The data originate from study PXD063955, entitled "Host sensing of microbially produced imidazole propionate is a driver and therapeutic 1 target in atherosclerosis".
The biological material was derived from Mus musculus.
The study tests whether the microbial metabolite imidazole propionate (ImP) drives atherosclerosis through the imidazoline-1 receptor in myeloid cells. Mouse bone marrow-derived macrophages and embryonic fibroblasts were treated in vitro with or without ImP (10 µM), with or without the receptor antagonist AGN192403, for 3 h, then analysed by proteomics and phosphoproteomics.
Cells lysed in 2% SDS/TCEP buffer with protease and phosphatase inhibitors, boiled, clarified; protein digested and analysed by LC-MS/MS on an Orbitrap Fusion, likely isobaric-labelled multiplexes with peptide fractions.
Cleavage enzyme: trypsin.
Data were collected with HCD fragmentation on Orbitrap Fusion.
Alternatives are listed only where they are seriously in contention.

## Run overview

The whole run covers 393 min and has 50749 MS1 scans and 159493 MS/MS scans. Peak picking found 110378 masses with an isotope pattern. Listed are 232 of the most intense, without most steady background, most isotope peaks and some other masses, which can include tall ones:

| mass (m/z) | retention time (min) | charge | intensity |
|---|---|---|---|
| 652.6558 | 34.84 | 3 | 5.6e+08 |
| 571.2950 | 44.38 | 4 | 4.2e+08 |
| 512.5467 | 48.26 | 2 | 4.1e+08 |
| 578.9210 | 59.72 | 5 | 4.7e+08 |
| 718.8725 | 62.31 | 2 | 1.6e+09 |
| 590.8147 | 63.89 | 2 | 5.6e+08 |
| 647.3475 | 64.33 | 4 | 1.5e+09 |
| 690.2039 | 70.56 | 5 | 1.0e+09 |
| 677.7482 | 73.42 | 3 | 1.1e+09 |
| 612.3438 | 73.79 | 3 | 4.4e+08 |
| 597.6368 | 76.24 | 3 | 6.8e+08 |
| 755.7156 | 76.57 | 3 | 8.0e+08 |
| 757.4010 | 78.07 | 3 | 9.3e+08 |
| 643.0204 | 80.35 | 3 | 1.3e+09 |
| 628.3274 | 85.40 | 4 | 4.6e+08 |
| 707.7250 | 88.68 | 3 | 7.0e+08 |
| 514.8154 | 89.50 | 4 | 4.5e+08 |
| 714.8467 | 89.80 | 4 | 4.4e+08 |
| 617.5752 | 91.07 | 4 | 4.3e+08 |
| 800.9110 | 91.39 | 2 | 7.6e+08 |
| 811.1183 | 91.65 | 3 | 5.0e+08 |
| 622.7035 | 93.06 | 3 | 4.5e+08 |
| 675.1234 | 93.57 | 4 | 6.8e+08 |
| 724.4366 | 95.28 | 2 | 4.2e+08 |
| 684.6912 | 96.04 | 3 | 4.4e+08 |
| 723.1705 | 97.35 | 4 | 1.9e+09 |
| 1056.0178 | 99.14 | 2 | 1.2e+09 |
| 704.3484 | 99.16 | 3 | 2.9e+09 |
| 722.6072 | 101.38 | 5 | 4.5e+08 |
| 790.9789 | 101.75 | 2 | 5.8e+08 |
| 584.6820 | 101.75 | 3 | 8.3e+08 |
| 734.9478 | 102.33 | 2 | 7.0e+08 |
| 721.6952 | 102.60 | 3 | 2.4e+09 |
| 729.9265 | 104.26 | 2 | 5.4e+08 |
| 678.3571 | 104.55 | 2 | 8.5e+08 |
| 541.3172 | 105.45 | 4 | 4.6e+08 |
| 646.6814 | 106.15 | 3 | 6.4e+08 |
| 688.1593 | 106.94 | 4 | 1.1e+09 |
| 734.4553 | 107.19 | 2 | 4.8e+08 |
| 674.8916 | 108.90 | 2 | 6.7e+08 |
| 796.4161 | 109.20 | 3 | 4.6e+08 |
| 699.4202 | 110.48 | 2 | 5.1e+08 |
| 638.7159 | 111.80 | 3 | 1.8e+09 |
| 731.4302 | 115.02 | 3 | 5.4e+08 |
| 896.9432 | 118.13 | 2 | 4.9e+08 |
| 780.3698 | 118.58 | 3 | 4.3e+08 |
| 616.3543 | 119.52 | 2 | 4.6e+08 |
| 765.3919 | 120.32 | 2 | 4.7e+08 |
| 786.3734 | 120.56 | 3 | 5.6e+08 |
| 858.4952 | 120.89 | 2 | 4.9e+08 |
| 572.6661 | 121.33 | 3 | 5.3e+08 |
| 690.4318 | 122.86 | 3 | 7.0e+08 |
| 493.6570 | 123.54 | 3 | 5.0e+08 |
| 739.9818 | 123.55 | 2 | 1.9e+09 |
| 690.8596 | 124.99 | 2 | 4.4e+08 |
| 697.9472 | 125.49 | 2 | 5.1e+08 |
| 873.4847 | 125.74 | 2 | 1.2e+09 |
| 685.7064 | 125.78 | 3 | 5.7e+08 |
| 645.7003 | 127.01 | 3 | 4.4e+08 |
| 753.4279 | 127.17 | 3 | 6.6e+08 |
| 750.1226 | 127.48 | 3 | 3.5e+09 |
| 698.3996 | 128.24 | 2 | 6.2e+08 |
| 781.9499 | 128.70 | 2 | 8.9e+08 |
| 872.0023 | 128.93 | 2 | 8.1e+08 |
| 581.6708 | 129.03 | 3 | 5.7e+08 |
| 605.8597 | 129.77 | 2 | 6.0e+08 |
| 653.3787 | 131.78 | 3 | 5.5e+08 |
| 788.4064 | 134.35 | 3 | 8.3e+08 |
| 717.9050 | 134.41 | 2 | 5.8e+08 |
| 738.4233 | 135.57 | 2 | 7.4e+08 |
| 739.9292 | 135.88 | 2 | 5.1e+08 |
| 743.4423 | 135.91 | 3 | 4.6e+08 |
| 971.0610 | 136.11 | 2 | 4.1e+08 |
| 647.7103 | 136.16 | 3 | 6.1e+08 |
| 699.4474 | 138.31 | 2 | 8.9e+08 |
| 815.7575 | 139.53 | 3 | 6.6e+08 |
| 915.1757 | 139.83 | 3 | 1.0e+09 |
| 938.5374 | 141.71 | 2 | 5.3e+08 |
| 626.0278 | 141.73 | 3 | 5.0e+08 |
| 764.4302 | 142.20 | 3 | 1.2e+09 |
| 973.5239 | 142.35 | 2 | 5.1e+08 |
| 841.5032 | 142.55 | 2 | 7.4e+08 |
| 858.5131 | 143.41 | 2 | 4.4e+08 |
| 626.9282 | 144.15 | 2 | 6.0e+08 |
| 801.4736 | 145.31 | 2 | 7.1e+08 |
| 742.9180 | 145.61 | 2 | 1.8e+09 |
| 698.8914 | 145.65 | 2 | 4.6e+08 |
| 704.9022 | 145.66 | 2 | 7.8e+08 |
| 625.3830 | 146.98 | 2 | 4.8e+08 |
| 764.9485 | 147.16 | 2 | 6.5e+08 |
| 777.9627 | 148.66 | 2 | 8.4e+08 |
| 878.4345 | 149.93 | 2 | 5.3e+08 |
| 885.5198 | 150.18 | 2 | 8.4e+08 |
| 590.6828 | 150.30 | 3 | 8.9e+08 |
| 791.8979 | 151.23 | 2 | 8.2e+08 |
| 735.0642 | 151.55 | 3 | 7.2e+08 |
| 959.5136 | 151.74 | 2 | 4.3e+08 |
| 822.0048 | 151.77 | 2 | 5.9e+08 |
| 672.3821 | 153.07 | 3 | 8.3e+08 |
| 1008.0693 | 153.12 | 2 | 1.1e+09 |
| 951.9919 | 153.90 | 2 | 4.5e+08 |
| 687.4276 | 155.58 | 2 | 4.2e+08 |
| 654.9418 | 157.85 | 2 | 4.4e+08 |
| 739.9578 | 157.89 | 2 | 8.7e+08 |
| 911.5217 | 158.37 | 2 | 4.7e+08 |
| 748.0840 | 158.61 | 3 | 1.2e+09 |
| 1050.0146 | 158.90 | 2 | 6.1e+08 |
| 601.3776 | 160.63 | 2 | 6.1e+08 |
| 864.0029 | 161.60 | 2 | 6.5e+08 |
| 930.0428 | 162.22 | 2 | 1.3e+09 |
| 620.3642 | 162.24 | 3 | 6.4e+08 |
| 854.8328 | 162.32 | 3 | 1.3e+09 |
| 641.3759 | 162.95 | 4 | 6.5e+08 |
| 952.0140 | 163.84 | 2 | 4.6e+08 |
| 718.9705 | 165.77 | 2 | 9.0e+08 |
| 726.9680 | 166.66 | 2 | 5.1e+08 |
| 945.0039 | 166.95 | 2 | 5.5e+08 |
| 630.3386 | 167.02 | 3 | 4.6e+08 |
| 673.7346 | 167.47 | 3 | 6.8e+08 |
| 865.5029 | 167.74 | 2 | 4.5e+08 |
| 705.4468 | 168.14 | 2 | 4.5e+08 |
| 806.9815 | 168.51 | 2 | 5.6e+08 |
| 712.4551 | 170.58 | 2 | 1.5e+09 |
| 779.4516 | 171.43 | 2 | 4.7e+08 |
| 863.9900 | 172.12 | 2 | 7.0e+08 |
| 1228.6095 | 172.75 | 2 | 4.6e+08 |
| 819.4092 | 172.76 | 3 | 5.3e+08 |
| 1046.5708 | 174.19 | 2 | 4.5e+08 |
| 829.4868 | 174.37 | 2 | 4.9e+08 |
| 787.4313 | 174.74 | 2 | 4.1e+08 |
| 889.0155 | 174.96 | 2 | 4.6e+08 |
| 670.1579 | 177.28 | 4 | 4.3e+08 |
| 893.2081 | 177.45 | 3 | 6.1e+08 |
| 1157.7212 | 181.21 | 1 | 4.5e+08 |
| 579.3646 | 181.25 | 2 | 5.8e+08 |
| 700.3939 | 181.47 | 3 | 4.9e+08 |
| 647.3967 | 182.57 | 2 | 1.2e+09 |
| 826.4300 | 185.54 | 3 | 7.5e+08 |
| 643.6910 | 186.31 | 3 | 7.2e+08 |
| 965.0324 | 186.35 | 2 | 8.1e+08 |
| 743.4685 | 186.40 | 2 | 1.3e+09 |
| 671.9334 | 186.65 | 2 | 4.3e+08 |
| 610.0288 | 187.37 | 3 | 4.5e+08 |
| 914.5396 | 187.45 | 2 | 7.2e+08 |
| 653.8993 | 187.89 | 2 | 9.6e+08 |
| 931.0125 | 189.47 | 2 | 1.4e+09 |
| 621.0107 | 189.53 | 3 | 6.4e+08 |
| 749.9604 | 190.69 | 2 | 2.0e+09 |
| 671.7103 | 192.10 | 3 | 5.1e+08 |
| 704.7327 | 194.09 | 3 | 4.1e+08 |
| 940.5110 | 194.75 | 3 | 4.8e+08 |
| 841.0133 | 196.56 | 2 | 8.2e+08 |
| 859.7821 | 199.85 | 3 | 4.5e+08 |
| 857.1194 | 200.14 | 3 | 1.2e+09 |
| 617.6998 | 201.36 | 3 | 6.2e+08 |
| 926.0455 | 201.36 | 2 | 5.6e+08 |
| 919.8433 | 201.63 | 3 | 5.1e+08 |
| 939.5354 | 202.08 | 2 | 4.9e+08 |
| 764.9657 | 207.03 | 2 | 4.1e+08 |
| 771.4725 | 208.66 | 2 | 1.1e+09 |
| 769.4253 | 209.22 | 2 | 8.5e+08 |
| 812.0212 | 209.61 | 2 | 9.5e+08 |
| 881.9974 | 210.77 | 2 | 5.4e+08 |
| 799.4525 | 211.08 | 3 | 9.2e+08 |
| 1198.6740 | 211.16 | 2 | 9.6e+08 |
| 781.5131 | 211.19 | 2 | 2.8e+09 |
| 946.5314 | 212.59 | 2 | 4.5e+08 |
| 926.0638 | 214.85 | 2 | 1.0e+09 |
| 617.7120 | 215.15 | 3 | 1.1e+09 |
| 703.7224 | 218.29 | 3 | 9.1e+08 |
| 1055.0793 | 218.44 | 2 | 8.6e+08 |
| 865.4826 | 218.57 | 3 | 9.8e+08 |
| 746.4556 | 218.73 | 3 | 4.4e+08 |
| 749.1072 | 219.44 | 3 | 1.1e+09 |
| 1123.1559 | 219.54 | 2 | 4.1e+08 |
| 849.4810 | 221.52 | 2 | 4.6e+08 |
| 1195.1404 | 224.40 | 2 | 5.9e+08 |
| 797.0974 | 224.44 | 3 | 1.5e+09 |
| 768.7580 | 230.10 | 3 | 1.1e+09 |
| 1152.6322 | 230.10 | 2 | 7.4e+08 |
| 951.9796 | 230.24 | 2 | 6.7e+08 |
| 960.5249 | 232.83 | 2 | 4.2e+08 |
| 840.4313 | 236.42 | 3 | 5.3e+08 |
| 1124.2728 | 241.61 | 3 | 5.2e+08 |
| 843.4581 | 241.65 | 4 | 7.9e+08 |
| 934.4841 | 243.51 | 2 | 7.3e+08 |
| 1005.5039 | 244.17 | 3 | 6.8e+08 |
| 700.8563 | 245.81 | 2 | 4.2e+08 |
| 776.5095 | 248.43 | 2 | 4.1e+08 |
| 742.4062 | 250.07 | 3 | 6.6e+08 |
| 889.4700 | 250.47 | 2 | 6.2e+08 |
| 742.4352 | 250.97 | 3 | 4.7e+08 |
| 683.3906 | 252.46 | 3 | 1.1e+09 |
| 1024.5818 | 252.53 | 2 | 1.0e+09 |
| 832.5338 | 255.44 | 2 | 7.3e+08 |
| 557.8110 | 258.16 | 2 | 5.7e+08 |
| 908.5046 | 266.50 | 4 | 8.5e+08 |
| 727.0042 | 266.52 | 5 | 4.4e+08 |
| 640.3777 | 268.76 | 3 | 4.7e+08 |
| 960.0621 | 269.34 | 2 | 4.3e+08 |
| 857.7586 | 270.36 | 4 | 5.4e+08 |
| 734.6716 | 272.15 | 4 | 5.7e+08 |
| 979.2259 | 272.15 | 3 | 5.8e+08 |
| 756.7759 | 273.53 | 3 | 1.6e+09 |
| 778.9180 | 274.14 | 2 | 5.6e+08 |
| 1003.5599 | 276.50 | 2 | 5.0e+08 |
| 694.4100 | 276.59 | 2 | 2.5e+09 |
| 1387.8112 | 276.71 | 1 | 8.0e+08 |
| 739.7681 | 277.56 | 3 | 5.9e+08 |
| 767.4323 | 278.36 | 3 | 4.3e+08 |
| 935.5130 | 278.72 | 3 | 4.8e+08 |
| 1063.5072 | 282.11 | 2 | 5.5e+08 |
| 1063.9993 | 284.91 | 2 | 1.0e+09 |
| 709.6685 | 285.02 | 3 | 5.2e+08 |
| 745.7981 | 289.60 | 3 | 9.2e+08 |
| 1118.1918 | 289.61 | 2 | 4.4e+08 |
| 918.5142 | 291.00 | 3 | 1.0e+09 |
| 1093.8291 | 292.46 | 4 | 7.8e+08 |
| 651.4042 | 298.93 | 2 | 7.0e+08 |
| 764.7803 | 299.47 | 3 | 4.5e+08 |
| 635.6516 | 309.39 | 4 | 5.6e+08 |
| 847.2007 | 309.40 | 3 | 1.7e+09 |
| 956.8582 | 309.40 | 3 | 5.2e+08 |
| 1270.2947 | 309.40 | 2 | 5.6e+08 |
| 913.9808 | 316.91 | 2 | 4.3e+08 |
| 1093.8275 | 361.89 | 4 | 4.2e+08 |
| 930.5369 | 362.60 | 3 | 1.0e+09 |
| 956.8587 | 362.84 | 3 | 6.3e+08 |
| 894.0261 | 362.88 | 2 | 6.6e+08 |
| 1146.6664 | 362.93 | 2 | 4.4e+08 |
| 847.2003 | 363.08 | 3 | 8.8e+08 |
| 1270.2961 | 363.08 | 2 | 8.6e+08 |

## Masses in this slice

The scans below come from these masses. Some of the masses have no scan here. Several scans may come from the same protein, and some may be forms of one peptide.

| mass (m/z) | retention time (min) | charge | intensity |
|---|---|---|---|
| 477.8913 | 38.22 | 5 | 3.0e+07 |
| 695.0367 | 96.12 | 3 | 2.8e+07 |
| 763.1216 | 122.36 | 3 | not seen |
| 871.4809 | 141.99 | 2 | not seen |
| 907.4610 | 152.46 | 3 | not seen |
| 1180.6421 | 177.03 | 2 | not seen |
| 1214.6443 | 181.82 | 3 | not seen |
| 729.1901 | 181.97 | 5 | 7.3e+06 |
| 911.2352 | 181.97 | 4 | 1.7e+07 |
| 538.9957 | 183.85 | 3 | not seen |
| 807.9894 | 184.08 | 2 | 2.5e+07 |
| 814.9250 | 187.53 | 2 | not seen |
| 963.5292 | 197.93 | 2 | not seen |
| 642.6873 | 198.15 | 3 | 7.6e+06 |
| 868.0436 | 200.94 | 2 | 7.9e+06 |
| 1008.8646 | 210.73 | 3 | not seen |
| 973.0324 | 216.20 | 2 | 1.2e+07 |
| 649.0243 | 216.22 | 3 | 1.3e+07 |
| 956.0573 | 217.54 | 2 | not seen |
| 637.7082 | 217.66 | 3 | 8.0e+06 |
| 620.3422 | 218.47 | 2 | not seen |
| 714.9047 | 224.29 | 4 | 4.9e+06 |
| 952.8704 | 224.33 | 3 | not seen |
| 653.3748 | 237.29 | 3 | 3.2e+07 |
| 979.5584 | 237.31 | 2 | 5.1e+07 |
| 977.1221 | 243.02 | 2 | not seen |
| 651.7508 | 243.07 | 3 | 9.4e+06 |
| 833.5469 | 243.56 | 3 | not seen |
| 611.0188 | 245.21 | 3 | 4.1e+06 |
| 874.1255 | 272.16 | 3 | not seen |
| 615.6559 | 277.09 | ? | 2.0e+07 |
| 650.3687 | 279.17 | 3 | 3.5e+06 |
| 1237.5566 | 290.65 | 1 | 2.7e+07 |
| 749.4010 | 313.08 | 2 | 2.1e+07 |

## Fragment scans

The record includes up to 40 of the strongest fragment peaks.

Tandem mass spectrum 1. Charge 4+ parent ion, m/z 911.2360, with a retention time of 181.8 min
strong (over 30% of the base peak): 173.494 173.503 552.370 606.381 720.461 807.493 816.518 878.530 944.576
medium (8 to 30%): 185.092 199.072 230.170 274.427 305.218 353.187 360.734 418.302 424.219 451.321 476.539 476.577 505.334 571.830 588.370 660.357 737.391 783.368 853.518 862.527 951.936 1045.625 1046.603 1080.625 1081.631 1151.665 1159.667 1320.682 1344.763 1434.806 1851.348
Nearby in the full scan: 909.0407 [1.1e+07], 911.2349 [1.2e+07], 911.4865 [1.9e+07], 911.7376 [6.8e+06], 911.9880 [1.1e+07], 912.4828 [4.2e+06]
Possible peptides: {"(tmtpro)-LSTPLQTNC(cam)TASESVVQSPSVATTASPATK(tmtpro)": "99%"}
Protein: Aminoacyl tRNA synthase complex-interacting multifunctional protein 1 (Aimp1, P31230)
Labelled peaks:
- y(1), 451.32
- y(2), 552.37
- y(4), 720.46
- y(4)^2+, 360.73
- y(5), 807.49
- y(6), 878.53
- y(8), 1080.63
- y(9), 1151.67
- y(12), 1434.81
- b(1), 418.30
- b(2), 505.33
- b(3), 606.38
- b(5), 816.52
- b(6), 944.58
- b(7), 1045.63
- b(8), 1159.67
- b(3)-H2O, 588.37
- internal SP, 185.09
- cleaved tag, 305.22
- y(8) M+1, 1081.63

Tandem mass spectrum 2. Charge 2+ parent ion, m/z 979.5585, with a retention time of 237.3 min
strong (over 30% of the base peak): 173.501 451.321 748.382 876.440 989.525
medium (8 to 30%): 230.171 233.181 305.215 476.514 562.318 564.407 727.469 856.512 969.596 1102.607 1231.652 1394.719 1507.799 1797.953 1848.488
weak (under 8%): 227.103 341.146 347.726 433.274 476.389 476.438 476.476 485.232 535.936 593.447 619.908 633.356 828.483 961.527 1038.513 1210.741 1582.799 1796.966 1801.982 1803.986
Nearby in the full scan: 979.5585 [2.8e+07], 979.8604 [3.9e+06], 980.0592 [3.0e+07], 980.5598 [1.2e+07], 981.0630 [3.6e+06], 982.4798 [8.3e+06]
Possible peptides: {"(tmtpro)-GAEADQIIEYLK(tmtpro)": "99%"}
Protein: Aminoacyl tRNA synthase complex-interacting multifunctional protein 1 (Aimp1, P31230)
Labelled peaks:
- y(1), 451.32
- y(2), 564.41
- y(3), 727.47
- y(4), 856.51
- y(5), 969.60
- y(7), 1210.74
- b(2), 433.27
- b(3), 562.32
- b(4), 633.36
- b(5), 748.38
- b(6), 876.44
- b(7), 989.53
- b(8), 1102.61
- b(9), 1231.65
- b(10), 1394.72
- b(11), 1507.80
- a(7), 961.53
- cleaved tag, 305.22

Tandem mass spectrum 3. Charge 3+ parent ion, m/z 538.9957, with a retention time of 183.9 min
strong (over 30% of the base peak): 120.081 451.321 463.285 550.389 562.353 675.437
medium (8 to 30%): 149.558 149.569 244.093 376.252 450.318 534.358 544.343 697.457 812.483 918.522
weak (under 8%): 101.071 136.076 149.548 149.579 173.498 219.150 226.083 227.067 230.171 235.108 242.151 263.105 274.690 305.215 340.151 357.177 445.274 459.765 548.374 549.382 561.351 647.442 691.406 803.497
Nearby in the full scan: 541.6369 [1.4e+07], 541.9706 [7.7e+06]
Possible peptides: {"(tmtpro)-ASVIQDFVK(tmtpro)": "99%"}
Protein: CGG triplet repeat-binding protein 1 (Cggbp1, Q8BHG9)
Labelled peaks:
- y(1), 451.32
- y(2), 550.39
- y(3), 697.46
- y(4), 812.48
- b(1), 376.25
- b(2), 463.29
- b(3), 562.35
- b(4), 675.44
- b(5), 803.50
- b(6), 918.52
- b(2)-H2O, 445.27
- b(3)-H2O, 544.34
- a(3), 534.36
- a(4), 647.44
- internal DF-CO, 235.11
- internal IQ, 242.15
- internal QD, 244.09
- internal DF, 263.11
- internal IQD, 357.18
- immonium Q, 101.07
- immonium F, 120.08
- cleaved tag, 305.22

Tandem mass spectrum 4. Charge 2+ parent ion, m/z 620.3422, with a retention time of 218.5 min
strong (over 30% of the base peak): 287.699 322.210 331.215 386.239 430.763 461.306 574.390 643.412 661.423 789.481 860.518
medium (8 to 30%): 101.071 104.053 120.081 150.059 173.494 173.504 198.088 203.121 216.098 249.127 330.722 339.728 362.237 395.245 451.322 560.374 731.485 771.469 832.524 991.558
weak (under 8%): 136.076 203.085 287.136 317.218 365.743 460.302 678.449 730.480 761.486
Possible peptides: {"(tmtpro)-GVLSQAMVM": "99%"}
Protein: Aminoacyl tRNA synthase complex-interacting multifunctional protein 1 (Aimp1, P31230)
Labelled peaks:
- y(1), 150.06
- y(2), 249.13
- b(1), 362.24
- b(2), 461.31
- b(3), 574.39
- b(4), 661.42
- b(5), 789.48
- b(6), 860.52
- b(7), 991.56
- b(4)-H2O, 643.41
- b(5)-H2O, 771.47
- a(5), 761.49
- a(6), 832.52
- internal SQ-H2O, 198.09
- internal AM, 203.09
- internal SQ, 216.10
- internal SQA, 287.14
- immonium Q, 101.07
- immonium M, 104.05

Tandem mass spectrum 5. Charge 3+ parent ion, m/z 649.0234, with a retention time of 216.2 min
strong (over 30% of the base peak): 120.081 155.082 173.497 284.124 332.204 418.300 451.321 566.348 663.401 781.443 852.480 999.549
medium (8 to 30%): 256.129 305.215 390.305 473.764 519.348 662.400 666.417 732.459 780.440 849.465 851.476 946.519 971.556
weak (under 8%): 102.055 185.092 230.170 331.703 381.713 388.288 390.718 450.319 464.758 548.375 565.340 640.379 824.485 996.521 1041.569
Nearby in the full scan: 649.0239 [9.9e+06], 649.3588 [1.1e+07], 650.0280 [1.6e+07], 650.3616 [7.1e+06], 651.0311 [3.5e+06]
Possible peptides: {"(tmtpro)-ITFDAFPGEPDK(tmtpro)": "99%"}
Protein: Aminoacyl tRNA synthase complex-interacting multifunctional protein 1 (Aimp1, P31230)
Labelled peaks:
- y(1), 451.32
- y(2), 566.35
- y(3), 663.40
- y(3)^2+, 332.20
- y(5), 849.47
- y(6), 946.52
- y(6)^2+, 473.76
- b(1), 418.30
- b(2), 519.35
- b(3), 666.42
- b(4), 781.44
- b(5), 852.48
- b(6), 999.55
- y(6)-H2O^2+, 464.76
- a(1), 390.31
- a(5), 824.49
- a(6), 971.56
- internal PG, 155.08
- internal PGE, 284.12
- immonium E, 102.06
- immonium F, 120.08
- cleaved tag, 305.22

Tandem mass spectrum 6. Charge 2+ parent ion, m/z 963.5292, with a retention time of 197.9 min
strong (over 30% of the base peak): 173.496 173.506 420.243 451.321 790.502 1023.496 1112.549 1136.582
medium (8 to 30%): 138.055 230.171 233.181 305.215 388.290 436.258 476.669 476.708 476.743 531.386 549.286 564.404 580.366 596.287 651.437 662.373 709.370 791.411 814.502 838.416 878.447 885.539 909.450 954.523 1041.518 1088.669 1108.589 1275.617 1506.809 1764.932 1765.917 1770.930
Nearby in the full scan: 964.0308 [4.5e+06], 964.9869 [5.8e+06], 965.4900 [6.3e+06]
Possible peptides: {"(tmtpro)-MC(cam)LEANIPLEK(tmtpro)": "90%"}
Protein: CGG triplet repeat-binding protein 1 (Cggbp1, Q8BHG9)
Labelled peaks:
- y(1), 451.32
- y(2), 580.37
- y(4), 790.50
- y(7), 1088.67
- b(1), 436.26
- b(2), 596.29
- b(3), 709.37
- b(4), 838.42
- b(5), 909.45
- b(6), 1023.50
- b(7), 1136.58
- a(7), 1108.59
- cleaved tag, 305.22

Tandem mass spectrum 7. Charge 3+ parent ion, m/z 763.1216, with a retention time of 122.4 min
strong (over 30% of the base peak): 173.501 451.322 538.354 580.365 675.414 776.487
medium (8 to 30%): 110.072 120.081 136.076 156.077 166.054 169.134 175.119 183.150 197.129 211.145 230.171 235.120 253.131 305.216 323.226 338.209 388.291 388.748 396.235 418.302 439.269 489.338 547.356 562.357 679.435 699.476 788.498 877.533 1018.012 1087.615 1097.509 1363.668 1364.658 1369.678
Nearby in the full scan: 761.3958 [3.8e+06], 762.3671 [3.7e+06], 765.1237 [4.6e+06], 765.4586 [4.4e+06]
Possible peptides: {"NK(tmtpro)QPVTDPLLTPVEK(tmtpro)": "99%"}
Protein: U3 small nucleolar RNA-associated protein 14 homolog A (Utp14a, Q640M1)
Labelled peaks:
- y(1), 451.32
- y(2), 580.37
- y(3), 679.44
- y(4), 776.49
- y(4)^2+, 388.75
- y(5), 877.53
- y(5)^2+, 439.27
- b(2), 547.36
- b(3), 675.41
- b(3)^2+, 338.21
- b(7), 1087.62
- y(2)-H2O, 562.36
- internal PV-CO, 169.13
- internal PL-CO, 183.15
- internal PV, 197.13
- internal PL, 211.15
- cleaved tag, 305.22

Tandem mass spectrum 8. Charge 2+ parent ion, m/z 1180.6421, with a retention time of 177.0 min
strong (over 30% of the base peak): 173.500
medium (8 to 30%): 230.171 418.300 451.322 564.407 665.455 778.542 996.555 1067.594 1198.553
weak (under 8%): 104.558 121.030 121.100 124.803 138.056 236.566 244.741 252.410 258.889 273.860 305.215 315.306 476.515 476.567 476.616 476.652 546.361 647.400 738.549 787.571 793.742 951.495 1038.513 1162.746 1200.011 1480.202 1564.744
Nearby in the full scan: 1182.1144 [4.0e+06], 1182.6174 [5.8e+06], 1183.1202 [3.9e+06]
Possible peptides: {"(tmtpro)-LQGSC(cam)TSC(cam)PSSIITLK(tmtpro)": "99%"}
Protein: NFU1 iron-sulfur cluster scaffold homolog, mitochondrial (Nfu1, Q9QZ23)
Labelled peaks:
- y(1), 451.32
- y(2), 564.41
- y(3), 665.46
- y(4), 778.54
- y(8), 1162.75
- b(1), 418.30
- b(2), 546.36
- b(6), 951.50
- b(8), 1198.55
- b(12)-H2O, 1564.74
- cleaved tag, 305.22

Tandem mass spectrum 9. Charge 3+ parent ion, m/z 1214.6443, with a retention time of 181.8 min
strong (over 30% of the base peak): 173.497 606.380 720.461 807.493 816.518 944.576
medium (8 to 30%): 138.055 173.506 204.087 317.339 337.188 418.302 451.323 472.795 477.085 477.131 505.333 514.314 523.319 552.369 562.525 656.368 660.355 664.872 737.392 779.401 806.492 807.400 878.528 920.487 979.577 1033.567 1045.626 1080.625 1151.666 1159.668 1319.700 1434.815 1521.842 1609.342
The same neutral mass as scan 1, at another charge and at about the same time. Recurring here: that scan's y(1), y(2), y(4), y(5), y(6), y(8), y(9) and y(12).
Possible peptides: {"(tmtpro)-LSTPLQTNC(cam)TASESVVQSPSVATTASPATK(tmtpro)": "99%"}
Protein: Aminoacyl tRNA synthase complex-interacting multifunctional protein 1 (Aimp1, P31230)
Labelled peaks:
- y(1), 451.32
- y(2), 552.37
- y(4), 720.46
- y(5), 807.49
- y(6), 878.53
- y(7), 979.58
- y(8), 1080.63
- y(9), 1151.67
- y(12), 1434.82
- y(13), 1521.84
- b(1), 418.30
- b(2), 505.33
- b(3), 606.38
- b(5), 816.52
- b(6), 944.58
- b(7), 1045.63
- b(8), 1159.67
- b(9), 1319.70

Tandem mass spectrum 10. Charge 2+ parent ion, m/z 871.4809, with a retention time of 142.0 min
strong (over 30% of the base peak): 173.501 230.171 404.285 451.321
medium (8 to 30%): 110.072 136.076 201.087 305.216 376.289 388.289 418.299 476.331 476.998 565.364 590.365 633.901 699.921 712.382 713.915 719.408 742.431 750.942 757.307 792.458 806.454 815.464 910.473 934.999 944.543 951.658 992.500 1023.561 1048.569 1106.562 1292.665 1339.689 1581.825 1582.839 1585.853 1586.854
Possible peptides: {"(tmtpro)-VWELGGC(cam)ANK(tmtpro)": "99%"}
Protein: Signal recognition particle receptor subunit alpha (Srpra, Q9DBG7)
Labelled peaks:
- y(1), 451.32
- y(2), 565.36
- y(6), 910.47
- y(7), 1023.56
- b(1), 404.29
- b(2), 590.37
- b(3), 719.41
- b(7), 1106.56
- a(1), 376.29
- cleaved tag, 305.22

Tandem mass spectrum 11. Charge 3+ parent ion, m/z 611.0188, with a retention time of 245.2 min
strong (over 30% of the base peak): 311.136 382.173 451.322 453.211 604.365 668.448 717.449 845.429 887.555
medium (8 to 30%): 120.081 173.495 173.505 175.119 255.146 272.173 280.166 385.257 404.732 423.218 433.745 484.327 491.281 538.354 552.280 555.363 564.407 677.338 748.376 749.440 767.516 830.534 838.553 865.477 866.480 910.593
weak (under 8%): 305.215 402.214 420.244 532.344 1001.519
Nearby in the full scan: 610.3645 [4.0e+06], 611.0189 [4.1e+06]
Possible peptides: {"(tmtpro)-DALLLGVPAGSNPFR": "95%"}
Protein: Guanine nucleotide-binding protein G(I)/G(S)/G(O) subunit gamma-10 (Gng10, Q9CXP8)
Labelled peaks:
- y(1), 175.12
- y(6), 677.34
- y(7), 748.38
- y(8), 845.43
- y(8)^2+, 423.22
- y(10), 1001.52
- b(1), 420.24
- b(2), 491.28
- b(3), 604.37
- b(4), 717.45
- b(5), 830.53
- b(6), 887.56
- y(3)-NH3, 402.21
- immonium F, 120.08
- cleaved tag, 305.22

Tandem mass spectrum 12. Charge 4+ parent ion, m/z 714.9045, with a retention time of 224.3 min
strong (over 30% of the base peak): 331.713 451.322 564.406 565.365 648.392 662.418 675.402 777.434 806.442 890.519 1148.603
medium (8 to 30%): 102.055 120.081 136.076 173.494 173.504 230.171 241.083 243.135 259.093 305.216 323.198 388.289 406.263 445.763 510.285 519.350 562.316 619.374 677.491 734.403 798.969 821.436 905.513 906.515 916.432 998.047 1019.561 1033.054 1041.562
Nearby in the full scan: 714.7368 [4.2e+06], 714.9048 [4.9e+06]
Possible peptides: {"(tmtpro)-TLEELEELGK(tmtpro)EDSLPNK(tmtpro)": "99%"}
Protein: U3 small nucleolar RNA-associated protein 14 homolog A (Utp14a, Q640M1)
Labelled peaks:
- y(1), 451.32
- y(2), 565.37
- y(3), 662.42
- y(3)^2+, 331.71
- b(1), 406.26
- b(2), 519.35
- b(3), 648.39
- b(4), 777.43
- b(5), 890.52
- b(6), 1019.56
- b(7), 1148.60
- b(12)^2+, 998.05
- b(13)^2+, 1041.56
- y(3)-NH3^2+, 323.20
- b(13)-NH3^2+, 1033.05
- internal EE-H2O, 241.08
- internal LE, 243.14
- internal EE, 259.09
- internal GK(tmtpro)E, 619.37
- internal GK(tmtpro)ED, 734.40
- immonium E, 102.06
- cleaved tag, 305.22

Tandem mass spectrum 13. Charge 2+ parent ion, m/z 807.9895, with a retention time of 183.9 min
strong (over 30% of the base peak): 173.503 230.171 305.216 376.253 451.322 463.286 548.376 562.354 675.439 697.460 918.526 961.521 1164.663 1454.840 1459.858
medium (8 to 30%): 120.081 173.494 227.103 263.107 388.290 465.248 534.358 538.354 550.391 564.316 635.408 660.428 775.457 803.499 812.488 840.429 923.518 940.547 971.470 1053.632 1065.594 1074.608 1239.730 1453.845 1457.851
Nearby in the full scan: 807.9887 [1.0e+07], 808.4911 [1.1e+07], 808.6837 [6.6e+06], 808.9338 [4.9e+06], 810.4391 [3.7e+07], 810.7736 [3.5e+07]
Same neutral mass as scan 3, at another charge and at about the same time. The peaks in common include that scan's b(3), b(4), b(5), b(6), y(1), y(2), y(3) and y(4).
Possible peptides: {"(tmtpro)-ASVIQDFVK(tmtpro)": "99%"}
Protein: CGG triplet repeat-binding protein 1 (Cggbp1, Q8BHG9)
Labelled peaks:
- y(1), 451.32
- y(2), 550.39
- y(3), 697.46
- y(4), 812.49
- y(5), 940.55
- y(6), 1053.63
- y(8), 1239.73
- b(1), 376.25
- b(2), 463.29
- b(3), 562.35
- b(4), 675.44
- b(5), 803.50
- b(6), 918.53
- b(7), 1065.59
- b(8), 1164.66
- y(5)-NH3, 923.52
- a(3), 534.36
- immonium F, 120.08
- cleaved tag, 305.22
Likely also present: (tmtpro)-ELIDEGIVPEEGGTEPK(tmtpro) (3+), giving y(2) 548.38, b(3) 660.43, b(4) 775.46, b(6) 961.52, b(7) 1074.61

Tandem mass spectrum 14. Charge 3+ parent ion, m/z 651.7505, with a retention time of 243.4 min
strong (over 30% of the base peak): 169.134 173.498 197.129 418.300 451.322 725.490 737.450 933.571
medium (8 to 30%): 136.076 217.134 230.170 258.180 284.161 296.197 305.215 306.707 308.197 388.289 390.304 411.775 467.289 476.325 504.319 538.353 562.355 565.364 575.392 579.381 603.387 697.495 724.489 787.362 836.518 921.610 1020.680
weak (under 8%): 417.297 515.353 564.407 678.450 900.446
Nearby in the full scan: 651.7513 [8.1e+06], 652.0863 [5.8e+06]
Possible peptides: {"(tmtpro)-LPPIPVVPVSAQK(tmtpro)": "99%"}
Protein: Mitochondrial import receptor subunit TOM34 (Tomm34, Q9CYG7)
Labelled peaks:
- y(1), 451.32
- y(2), 579.38
- y(4), 737.45
- y(5), 836.52
- y(6), 933.57
- y(6)^2+, 467.29
- b(1), 418.30
- b(2), 515.35
- b(4), 725.49
- b(6), 921.61
- b(7), 1020.68
- y(2)-NH3, 562.36
- a(1), 390.30
- a(4), 697.50
- internal PV-CO, 169.13
- internal PV, 197.13
- internal PVS, 284.16
- internal PVV, 296.20
- internal PPI, 308.20
- internal PPIPV, 504.32
- internal PPIPVV, 603.39
- cleaved tag, 305.22

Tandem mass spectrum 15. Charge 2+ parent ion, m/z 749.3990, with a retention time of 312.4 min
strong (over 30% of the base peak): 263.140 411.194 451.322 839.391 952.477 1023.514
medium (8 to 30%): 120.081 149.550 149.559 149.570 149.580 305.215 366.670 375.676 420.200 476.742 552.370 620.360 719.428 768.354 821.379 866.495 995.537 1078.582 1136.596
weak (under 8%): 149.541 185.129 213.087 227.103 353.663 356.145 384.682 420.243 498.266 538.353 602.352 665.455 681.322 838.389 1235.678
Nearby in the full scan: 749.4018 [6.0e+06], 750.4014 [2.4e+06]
Possible peptides: {"(tmtpro)-DC(cam)TSALALVPF": "99%"}
Protein: Mitochondrial import receptor subunit TOM34 (Tomm34, Q9CYG7)
Labelled peaks:
- y(2), 263.14
- b(1), 420.24
- b(3), 681.32
- b(4), 768.35
- b(5), 839.39
- b(6), 952.48
- b(7), 1023.51
- b(8), 1136.60
- b(5)-H2O, 821.38
- internal AL, 185.13
- immonium F, 120.08
- cleaved tag, 305.22

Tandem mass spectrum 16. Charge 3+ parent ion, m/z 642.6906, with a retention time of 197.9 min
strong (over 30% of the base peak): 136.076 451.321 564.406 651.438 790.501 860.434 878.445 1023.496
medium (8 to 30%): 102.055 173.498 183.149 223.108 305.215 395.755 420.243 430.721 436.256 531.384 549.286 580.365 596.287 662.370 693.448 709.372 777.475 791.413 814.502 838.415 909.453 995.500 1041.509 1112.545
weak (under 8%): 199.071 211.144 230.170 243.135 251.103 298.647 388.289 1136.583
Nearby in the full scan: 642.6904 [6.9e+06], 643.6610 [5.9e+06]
Same neutral mass as scan 6, at another charge and at about the same time. Recurring here: scan 6's b(3), b(4), b(5), b(6), b(7), y(1), y(2) and y(4).
Possible peptides: {"(tmtpro)-MC(cam)LEANIPLEK(tmtpro)": "90%"}
Protein: CGG triplet repeat-binding protein 1 (Cggbp1, Q8BHG9)
Labelled peaks:
- y(1), 451.32
- y(2), 580.37
- y(3), 693.45
- y(4), 790.50
- y(4)^2+, 395.76
- b(1), 436.26
- b(2), 596.29
- b(3), 709.37
- b(4), 838.42
- b(5), 909.45
- b(6), 1023.50
- b(7), 1136.58
- a(6), 995.50
- immonium E, 102.06
- cleaved tag, 305.22

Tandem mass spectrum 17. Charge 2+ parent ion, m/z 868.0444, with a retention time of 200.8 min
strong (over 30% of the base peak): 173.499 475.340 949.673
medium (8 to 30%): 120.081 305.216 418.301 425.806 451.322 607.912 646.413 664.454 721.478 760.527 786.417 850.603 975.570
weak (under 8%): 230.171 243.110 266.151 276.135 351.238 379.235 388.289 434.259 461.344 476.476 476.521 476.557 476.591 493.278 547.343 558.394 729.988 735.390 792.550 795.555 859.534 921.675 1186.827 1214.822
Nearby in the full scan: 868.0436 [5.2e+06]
Possible peptides: {"(tmtpro)-ELVITDPVIK(tmtpro)": "99%"}
Protein: Arginine-glutamic acid dipeptide repeats protein (Rere, Q80TZ9)
Labelled peaks:
- y(1), 451.32
- y(4), 760.53
- b(1), 434.26
- b(2), 547.34
- b(3), 646.41
- b(6), 975.57
- p-NH3^2+, 859.53
- cleaved tag, 305.22

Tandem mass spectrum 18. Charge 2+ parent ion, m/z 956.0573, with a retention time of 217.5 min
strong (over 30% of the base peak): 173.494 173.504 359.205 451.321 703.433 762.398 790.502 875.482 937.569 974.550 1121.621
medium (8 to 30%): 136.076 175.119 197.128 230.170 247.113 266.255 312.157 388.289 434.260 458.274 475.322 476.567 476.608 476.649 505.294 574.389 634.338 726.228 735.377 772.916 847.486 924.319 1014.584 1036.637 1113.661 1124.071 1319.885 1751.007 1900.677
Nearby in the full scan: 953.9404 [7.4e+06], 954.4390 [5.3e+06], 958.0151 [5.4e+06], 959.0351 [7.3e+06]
Possible peptides: {"(tmtpro)-EAEQLVFPLEK(tmtpro)": "99%"}
Protein: U3 small nucleolar RNA-associated protein 14 homolog A (Utp14a, Q640M1)
Labelled peaks:
- y(1), 451.32
- y(4), 790.50
- y(5), 937.57
- y(6), 1036.64
- b(1), 434.26
- b(2), 505.29
- b(3), 634.34
- b(4), 762.40
- b(5), 875.48
- b(6), 974.55
- b(7), 1121.62
- a(5), 847.49

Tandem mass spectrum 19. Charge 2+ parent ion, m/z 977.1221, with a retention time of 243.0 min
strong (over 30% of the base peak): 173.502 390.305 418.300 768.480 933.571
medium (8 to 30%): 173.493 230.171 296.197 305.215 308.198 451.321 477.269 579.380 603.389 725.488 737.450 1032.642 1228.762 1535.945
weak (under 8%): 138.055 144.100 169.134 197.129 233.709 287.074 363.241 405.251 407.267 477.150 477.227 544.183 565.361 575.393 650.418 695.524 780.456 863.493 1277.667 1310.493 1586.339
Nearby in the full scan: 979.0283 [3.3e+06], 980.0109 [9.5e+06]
The same neutral mass as scan 14, in a different charge state and at about the same time. Recurring here: scan 14's b(1), b(4), y(1), y(2), y(4) and y(6).
Possible peptides: {"(tmtpro)-LPPIPVVPVSAQK(tmtpro)": "99%"}
Protein: Mitochondrial import receptor subunit TOM34 (Tomm34, Q9CYG7)
Labelled peaks:
- y(1), 451.32
- y(2), 579.38
- y(3), 650.42
- y(4), 737.45
- y(6), 933.57
- y(7), 1032.64
- y(9), 1228.76
- y(12), 1535.95
- y(12)^2+, 768.48
- b(1), 418.30
- b(4), 725.49
- a(1), 390.31
- internal PV-CO, 169.13
- internal PV, 197.13
- internal PVV, 296.20
- internal PPI, 308.20
- internal PPIP, 405.25
- internal PIPV, 407.27
- internal PPIPVV, 603.39
- cleaved tag, 305.22

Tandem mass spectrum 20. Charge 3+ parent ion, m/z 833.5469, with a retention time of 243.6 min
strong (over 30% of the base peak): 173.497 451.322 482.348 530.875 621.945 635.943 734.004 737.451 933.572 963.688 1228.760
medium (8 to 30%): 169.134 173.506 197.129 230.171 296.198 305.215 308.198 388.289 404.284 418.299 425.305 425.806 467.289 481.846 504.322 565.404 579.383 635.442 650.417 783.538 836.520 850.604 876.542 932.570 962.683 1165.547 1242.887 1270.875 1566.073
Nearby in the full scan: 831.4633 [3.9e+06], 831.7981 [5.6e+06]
Relative to scan 14, the neutral mass is about 545.39 Da heavier. Shared peaks include scan 14's b(1), y(1), y(2), y(4), y(5), y(6) and y(6)^2+. Moved by the same mass: that scan's b(4) to 1270.88 (b(6) here), b(7) to 1566.07 (b(9) here).
Possible peptides: {"(tmtpro)-LK(tmtpro)LPPIPVVPVSAQK(tmtpro)": "99%"}
Protein: Mitochondrial import receptor subunit TOM34 (Tomm34, Q9CYG7)
Labelled peaks:
- y(1), 451.32
- y(2), 579.38
- y(3), 650.42
- y(4), 737.45
- y(5), 836.52
- y(6), 933.57
- y(6)^2+, 467.29
- y(9), 1228.76
- b(1), 418.30
- b(2), 850.60
- b(2)^2+, 425.81
- b(3), 963.69
- b(3)^2+, 482.35
- b(4)^2+, 530.88
- b(6), 1270.88
- b(6)^2+, 635.94
- b(8)^2+, 734.00
- b(9), 1566.07
- b(9)^2+, 783.54
- a(6), 1242.89
- internal PV-CO, 169.13
- internal PV, 197.13
- internal PVV, 296.20
- internal LPP, 308.20
- internal PPIPV, 504.32
- cleaved tag, 305.22

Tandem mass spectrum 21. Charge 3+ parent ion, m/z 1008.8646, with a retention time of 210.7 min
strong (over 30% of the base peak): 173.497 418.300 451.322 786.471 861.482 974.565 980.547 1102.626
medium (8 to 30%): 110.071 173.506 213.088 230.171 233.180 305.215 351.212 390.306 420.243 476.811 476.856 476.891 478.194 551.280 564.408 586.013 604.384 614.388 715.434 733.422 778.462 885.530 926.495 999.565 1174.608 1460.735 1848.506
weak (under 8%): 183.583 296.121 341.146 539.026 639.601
Possible peptides: {"(tmtpro)-IWEQIQPDLHTNAEC(cam)VATYK(tmtpro)": "99%"}
Protein: Aminoacyl tRNA synthase complex-interacting multifunctional protein 1 (Aimp1, P31230)
Labelled peaks:
- y(1), 451.32
- y(2), 614.39
- y(3), 715.43
- y(4), 786.47
- y(7), 1174.61
- y(10), 1460.74
- b(1), 418.30
- b(2), 604.38
- b(3), 733.42
- b(4), 861.48
- b(5), 974.57
- b(6), 1102.63
- a(1), 390.31
- internal PD, 213.09
- internal QPD, 341.15
- immonium H, 110.07
- cleaved tag, 305.22

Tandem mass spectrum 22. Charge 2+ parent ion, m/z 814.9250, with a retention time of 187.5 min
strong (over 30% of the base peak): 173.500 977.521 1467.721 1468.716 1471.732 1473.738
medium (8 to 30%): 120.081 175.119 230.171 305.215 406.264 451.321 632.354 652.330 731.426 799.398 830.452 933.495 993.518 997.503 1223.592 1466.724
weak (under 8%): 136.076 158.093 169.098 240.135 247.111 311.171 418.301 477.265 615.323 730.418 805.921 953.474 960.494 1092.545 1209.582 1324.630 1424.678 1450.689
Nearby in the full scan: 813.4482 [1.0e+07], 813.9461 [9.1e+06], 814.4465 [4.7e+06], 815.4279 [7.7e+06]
Possible peptides: {"(tmtpro)-TMDFPTPAAAFR": "99%"}
Protein: NFU1 iron-sulfur cluster scaffold homolog, mitochondrial (Nfu1, Q9QZ23)
Labelled peaks:
- y(1), 175.12
- y(6), 632.35
- y(8), 830.45
- y(9), 977.52
- y(10), 1092.55
- y(11), 1223.59
- b(1), 406.26
- b(3), 652.33
- b(4), 799.40
- b(6), 997.50
- y(1)-NH3, 158.09
- y(6)-NH3, 615.32
- y(9)-NH3, 960.49
- p-H2O^2+, 805.92
- internal PA, 169.10
- internal PAA, 240.14
- internal PAAA, 311.17
- immonium F, 120.08
- cleaved tag, 305.22

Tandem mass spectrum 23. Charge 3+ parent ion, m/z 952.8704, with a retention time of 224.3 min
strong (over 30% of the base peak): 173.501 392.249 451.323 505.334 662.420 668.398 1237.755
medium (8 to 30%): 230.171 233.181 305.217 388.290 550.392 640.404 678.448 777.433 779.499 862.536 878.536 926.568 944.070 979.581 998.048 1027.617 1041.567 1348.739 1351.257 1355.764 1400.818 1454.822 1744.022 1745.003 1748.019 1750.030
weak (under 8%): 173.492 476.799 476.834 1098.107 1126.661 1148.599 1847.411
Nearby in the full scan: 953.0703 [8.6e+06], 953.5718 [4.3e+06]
The same neutral mass as scan 12, in a different charge state and at about the same time. Shared peaks include that scan's b(4), b(7), b(12)^2+, b(13)^2+, y(1) and y(3).
Possible peptides: {"(tmtpro)-TLEELEELGK(tmtpro)EDSLPNK(tmtpro)": "90%"}
Protein: U3 small nucleolar RNA-associated protein 14 homolog A (Utp14a, Q640M1)
Labelled peaks:
- y(1), 451.32
- y(3), 662.42
- y(5), 862.54
- b(4), 777.43
- b(7), 1148.60
- b(12)^2+, 998.05
- b(13)^2+, 1041.57
- b(14)^2+, 1098.11
- cleaved tag, 305.22
Likely also present: (tmtpro)-SLYPLTFTQVK(tmtpro) (2+), giving b(2) 505.33, y(2) 550.39, b(3) 668.40, y(3) 678.45, y(4) 779.50, b(5) 878.54, y(5) 926.57, b(6) 979.58, y(6) 1027.62, b(7) 1126.66, y(8) 1237.76, b(9) 1355.76, y(9) 1400.82, b(10) 1454.82

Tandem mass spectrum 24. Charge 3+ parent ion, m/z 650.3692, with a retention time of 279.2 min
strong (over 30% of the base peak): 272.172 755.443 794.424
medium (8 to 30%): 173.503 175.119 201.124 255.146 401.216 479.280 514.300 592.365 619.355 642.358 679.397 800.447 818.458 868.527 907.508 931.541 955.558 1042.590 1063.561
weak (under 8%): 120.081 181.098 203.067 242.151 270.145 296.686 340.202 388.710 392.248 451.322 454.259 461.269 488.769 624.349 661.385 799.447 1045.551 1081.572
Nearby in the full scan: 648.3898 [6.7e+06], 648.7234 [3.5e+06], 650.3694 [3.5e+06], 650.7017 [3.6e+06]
Possible peptides: {"(tmtpro)-SSLSDISSLLQIEPR": "99%"}
Protein: Mitochondrial import receptor subunit TOM34 (Tomm34, Q9CYG7)
Labelled peaks:
- y(1), 175.12
- y(2), 272.17
- y(3), 401.22
- y(4), 514.30
- y(5), 642.36
- y(6), 755.44
- y(7), 868.53
- y(8), 955.56
- y(9), 1042.59
- b(1), 392.25
- b(2), 479.28
- b(3), 592.37
- b(4), 679.40
- b(5), 794.42
- b(6), 907.51
- b(8), 1081.57
- y(2)-NH3, 255.15
- y(5)-H2O, 624.35
- b(2)-H2O, 461.27
- b(4)-H2O, 661.39
- b(8)-H2O, 1063.56
- internal SL, 201.12
- internal SD, 203.07
- internal LQ, 242.15

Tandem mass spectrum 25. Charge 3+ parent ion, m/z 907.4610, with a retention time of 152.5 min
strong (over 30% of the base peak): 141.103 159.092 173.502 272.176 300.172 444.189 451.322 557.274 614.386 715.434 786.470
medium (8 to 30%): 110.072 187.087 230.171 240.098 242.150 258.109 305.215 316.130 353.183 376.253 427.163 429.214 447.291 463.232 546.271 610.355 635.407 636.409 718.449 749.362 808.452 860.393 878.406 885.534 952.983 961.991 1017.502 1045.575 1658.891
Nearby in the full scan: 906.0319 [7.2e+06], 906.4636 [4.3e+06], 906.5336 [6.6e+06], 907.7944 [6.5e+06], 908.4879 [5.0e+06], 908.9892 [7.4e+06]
Compared with scan 21, this peptide measures about 304.21 Da lighter. The peaks in common include that scan's y(1), y(2), y(3) and y(4). Moved by the same mass: that scan's b(2) to 300.17, b(3) to 429.21, b(4) to 557.27.
Possible peptides: {"IWEQIQPDLHTNAEC(cam)VATYK(tmtpro)": "99%"}
Protein: Aminoacyl tRNA synthase complex-interacting multifunctional protein 1 (Aimp1, P31230)
Labelled peaks:
- y(1), 451.32
- y(2), 614.39
- y(3), 715.43
- y(4), 786.47
- y(5), 885.53
- y(6), 1045.58
- y(14)^2+, 961.99
- b(2), 300.17
- b(3), 429.21
- b(4), 557.27
- y(14)-H2O^2+, 952.98
- y(15)-NH3^2+, 1017.50
- a(2), 272.18
- internal EQ-H2O, 240.10
- internal QI, 242.15
- internal EQ, 258.11
- internal WE, 316.13
- internal WEQ, 444.19
- internal PDLH, 463.23
- immonium H, 110.07
- immonium W, 159.09
- cleaved tag, 305.22

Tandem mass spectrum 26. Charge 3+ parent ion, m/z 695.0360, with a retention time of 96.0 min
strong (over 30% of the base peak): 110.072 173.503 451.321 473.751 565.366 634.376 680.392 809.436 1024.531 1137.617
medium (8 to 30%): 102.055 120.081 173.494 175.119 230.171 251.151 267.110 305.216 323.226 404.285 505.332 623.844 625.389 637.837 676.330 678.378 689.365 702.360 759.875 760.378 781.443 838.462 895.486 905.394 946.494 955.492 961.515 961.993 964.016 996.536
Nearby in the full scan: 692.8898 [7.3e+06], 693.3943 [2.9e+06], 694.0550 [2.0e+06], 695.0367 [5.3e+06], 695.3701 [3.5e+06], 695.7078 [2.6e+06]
Possible peptides: {"(tmtpro)-VTEFGGELHEDGGK(tmtpro)": "99%"}
Protein: CGG triplet repeat-binding protein 1 (Cggbp1, Q8BHG9)
Labelled peaks:
- y(1), 451.32
- y(3), 565.37
- y(4), 680.39
- y(5), 809.44
- y(6), 946.49
- y(6)^2+, 473.75
- b(1), 404.29
- b(2), 505.33
- b(3), 634.38
- b(4), 781.44
- b(5), 838.46
- b(6), 895.49
- b(7), 1024.53
- b(8), 1137.62
- b(9)^2+, 637.84
- b(10)^2+, 702.36
- b(11)^2+, 759.88
- a(7), 996.54
- p-NH3^3+, 689.37
- internal LH, 251.15
- internal HE, 267.11
- immonium E, 102.06
- immonium H, 110.07
- immonium F, 120.08
- cleaved tag, 305.22
- b(11)^2+ M+1, 760.38

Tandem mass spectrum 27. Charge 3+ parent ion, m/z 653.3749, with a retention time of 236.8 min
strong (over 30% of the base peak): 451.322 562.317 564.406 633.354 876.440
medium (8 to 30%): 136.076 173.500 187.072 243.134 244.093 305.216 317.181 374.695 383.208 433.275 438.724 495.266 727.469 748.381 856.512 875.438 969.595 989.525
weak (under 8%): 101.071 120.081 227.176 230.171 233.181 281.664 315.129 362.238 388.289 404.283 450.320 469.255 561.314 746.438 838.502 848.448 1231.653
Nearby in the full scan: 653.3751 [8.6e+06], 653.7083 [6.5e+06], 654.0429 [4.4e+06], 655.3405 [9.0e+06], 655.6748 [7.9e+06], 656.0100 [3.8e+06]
Same neutral mass as scan 2, at another charge. Shared peaks include that scan's b(6), b(7), b(9), y(1), y(2), y(3), y(4) and y(5).
Possible peptides: {"(tmtpro)-GAEADQIIEYLK(tmtpro)": "99%"}
Protein: Aminoacyl tRNA synthase complex-interacting multifunctional protein 1 (Aimp1, P31230)
Labelled peaks:
- y(1), 451.32
- y(2), 564.41
- y(3), 727.47
- y(4), 856.51
- y(5), 969.60
- b(1), 362.24
- b(2), 433.28
- b(3), 562.32
- b(4), 633.35
- b(5), 748.38
- b(6), 876.44
- b(7), 989.53
- b(9), 1231.65
- y(4)-H2O, 838.50
- a(6), 848.45
- internal AD, 187.07
- internal II, 227.18
- internal IE, 243.13
- internal DQ, 244.09
- internal ADQ, 315.13
- immonium Q, 101.07
- immonium Y, 136.08
- cleaved tag, 305.22

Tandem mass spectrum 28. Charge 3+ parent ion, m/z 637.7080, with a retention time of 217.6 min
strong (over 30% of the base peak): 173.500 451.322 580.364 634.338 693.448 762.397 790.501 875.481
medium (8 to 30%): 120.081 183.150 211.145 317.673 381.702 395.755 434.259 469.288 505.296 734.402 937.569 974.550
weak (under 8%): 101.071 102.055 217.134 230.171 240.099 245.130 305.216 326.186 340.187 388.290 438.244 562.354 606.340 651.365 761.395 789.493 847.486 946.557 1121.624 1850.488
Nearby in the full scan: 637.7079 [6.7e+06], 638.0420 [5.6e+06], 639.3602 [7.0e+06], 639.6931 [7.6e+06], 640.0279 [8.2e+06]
The same neutral mass as scan 18, at another charge and at about the same time. Shared peaks include that scan's b(3), b(4), b(5), b(6), b(7), y(1), y(4) and y(5).
Possible peptides: {"(tmtpro)-EAEQLVFPLEK(tmtpro)": "99%"}
Protein: U3 small nucleolar RNA-associated protein 14 homolog A (Utp14a, Q640M1)
Labelled peaks:
- y(1), 451.32
- y(2), 580.36
- y(3), 693.45
- y(4), 790.50
- y(4)^2+, 395.76
- y(5), 937.57
- y(5)^2+, 469.29
- b(1), 434.26
- b(2), 505.30
- b(3), 634.34
- b(4), 762.40
- b(5), 875.48
- b(6), 974.55
- b(7), 1121.62
- y(2)-H2O, 562.35
- a(3), 606.34
- a(4), 734.40
- a(5), 847.49
- a(6), 946.56
- internal PL-CO, 183.15
- internal PL, 211.15
- internal FP-CO, 217.13
- internal FP, 245.13
- internal PLE, 340.19
- immonium Q, 101.07
- immonium E, 102.06
- immonium F, 120.08
- cleaved tag, 305.22

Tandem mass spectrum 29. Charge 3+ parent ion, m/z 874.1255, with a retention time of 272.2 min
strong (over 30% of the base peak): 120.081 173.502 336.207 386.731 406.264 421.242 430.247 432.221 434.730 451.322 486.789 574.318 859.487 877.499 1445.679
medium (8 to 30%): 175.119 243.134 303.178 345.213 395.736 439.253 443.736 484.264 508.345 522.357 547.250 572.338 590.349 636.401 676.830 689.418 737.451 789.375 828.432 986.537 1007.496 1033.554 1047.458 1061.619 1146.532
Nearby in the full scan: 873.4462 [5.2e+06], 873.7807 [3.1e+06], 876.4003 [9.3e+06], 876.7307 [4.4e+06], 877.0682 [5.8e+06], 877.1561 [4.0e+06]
Possible peptides: {"(tmtpro)-TPSVTSLALPTTVEELEDEGAR selected as M+1": "99%"}
Protein: U3 small nucleolar RNA-associated protein 14 homolog A (Utp14a, Q640M1)
Labelled peaks:
- y(1), 175.12
- y(3), 303.18
- y(4), 432.22
- y(5), 547.25
- y(7), 789.38
- y(9), 1047.46
- y(10), 1146.53
- y(13), 1445.68
- b(1), 406.26
- b(3), 590.35
- b(4), 689.42
- b(6), 877.50
- b(8), 1061.62
- b(3)-H2O, 572.34
- b(6)-H2O, 859.49

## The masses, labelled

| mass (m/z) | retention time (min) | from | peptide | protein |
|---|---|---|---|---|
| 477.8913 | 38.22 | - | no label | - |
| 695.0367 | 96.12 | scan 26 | (tmtpro)-VTEFGGELHEDGGK(tmtpro) | Cggbp1 |
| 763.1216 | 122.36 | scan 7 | NK(tmtpro)QPVTDPLLTPVEK(tmtpro) | Utp14a |
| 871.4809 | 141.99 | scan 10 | (tmtpro)-VWELGGC(cam)ANK(tmtpro) | Srpra |
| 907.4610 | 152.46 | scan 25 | IWEQIQPDLHTNAEC(cam)VATYK(tmtpro) | Aimp1 |
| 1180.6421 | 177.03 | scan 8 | (tmtpro)-LQGSC(cam)TSC(cam)PSSIITLK(tmtpro) | Nfu1 |
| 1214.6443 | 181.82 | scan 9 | (tmtpro)-LSTPLQTNC(cam)TASESVVQSPSVATTASPATK(tmtpro) | Aimp1 |
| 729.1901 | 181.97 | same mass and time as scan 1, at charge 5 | (tmtpro)-LSTPLQTNC(cam)TASESVVQSPSVATTASPATK(tmtpro) | Aimp1 |
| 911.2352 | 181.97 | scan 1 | (tmtpro)-LSTPLQTNC(cam)TASESVVQSPSVATTASPATK(tmtpro) | Aimp1 |
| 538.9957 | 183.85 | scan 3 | (tmtpro)-ASVIQDFVK(tmtpro) | Cggbp1 |
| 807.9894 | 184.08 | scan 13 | (tmtpro)-ASVIQDFVK(tmtpro) | Cggbp1 |
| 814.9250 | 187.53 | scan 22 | (tmtpro)-TMDFPTPAAAFR | Nfu1 |
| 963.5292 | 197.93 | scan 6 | (tmtpro)-MC(cam)LEANIPLEK(tmtpro) | Cggbp1 |
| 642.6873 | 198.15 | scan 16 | (tmtpro)-MC(cam)LEANIPLEK(tmtpro) | Cggbp1 |
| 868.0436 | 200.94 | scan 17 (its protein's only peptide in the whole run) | (tmtpro)-ELVITDPVIK(tmtpro) | Rere (rests on one peptide) |
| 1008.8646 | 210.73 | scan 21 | (tmtpro)-IWEQIQPDLHTNAEC(cam)VATYK(tmtpro) | Aimp1 |
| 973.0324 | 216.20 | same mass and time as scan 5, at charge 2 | (tmtpro)-ITFDAFPGEPDK(tmtpro) | Aimp1 |
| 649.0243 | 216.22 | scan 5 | (tmtpro)-ITFDAFPGEPDK(tmtpro) | Aimp1 |
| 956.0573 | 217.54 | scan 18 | (tmtpro)-EAEQLVFPLEK(tmtpro) | Utp14a |
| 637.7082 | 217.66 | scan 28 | (tmtpro)-EAEQLVFPLEK(tmtpro) | Utp14a |
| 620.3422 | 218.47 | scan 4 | (tmtpro)-GVLSQAMVM | Aimp1 |
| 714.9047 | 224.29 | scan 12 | (tmtpro)-TLEELEELGK(tmtpro)EDSLPNK(tmtpro) | Utp14a |
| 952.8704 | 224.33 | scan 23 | (tmtpro)-TLEELEELGK(tmtpro)EDSLPNK(tmtpro) | Utp14a |
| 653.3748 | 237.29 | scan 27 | (tmtpro)-GAEADQIIEYLK(tmtpro) | Aimp1 |
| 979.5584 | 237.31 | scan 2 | (tmtpro)-GAEADQIIEYLK(tmtpro) | Aimp1 |
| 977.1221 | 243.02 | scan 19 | (tmtpro)-LPPIPVVPVSAQK(tmtpro) | Tomm34 |
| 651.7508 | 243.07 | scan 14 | (tmtpro)-LPPIPVVPVSAQK(tmtpro) | Tomm34 |
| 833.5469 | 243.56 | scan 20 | (tmtpro)-LK(tmtpro)LPPIPVVPVSAQK(tmtpro) | Tomm34 |
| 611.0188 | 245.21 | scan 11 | (tmtpro)-DALLLGVPAGSNPFR | Gng10 |
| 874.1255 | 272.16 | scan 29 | (tmtpro)-TPSVTSLALPTTVEELEDEGAR selected as M+1 | Utp14a |
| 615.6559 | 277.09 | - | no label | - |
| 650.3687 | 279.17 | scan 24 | (tmtpro)-SSLSDISSLLQIEPR | Tomm34 |
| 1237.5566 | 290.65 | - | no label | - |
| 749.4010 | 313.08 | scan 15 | (tmtpro)-DC(cam)TSALALVPF | Tomm34 |

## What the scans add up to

- Scans 1, 2, 4, 5, 9, 21, 25 and 27: 5 peptides of Aminoacyl tRNA synthase complex-interacting multifunctional protein 1 (Aimp1, P31230). These scans cover residues 15-26, 82-111, 218-226, 249-260 and 268-287 of its 310 residues.
- Scans 3, 6, 13, 16 and 26: 3 peptides of CGG triplet repeat-binding protein 1 (Cggbp1, Q8BHG9). These scans cover residues 27-40 and 101-120 of its 167 residues.
- Scans 7, 12, 18, 23, 28 and 29: 4 peptides of U3 small nucleolar RNA-associated protein 14 homolog A (Utp14a, Q640M1). These scans cover residues 153-163, 195-209, 509-525 and 565-586 of its 767 residues.
- Scans 8 and 22: 2 peptides of NFU1 iron-sulfur cluster scaffold homolog, mitochondrial (Nfu1, Q9QZ23). These scans cover residues 83-94 and 206-221 of its 255 residues.
- Scans 14, 15, 19, 20 and 24: 4 peptides of Mitochondrial import receptor subunit TOM34 (Tomm34, Q9CYG7). These scans cover residues 73-83, 142-156 and 279-293 of its 309 residues.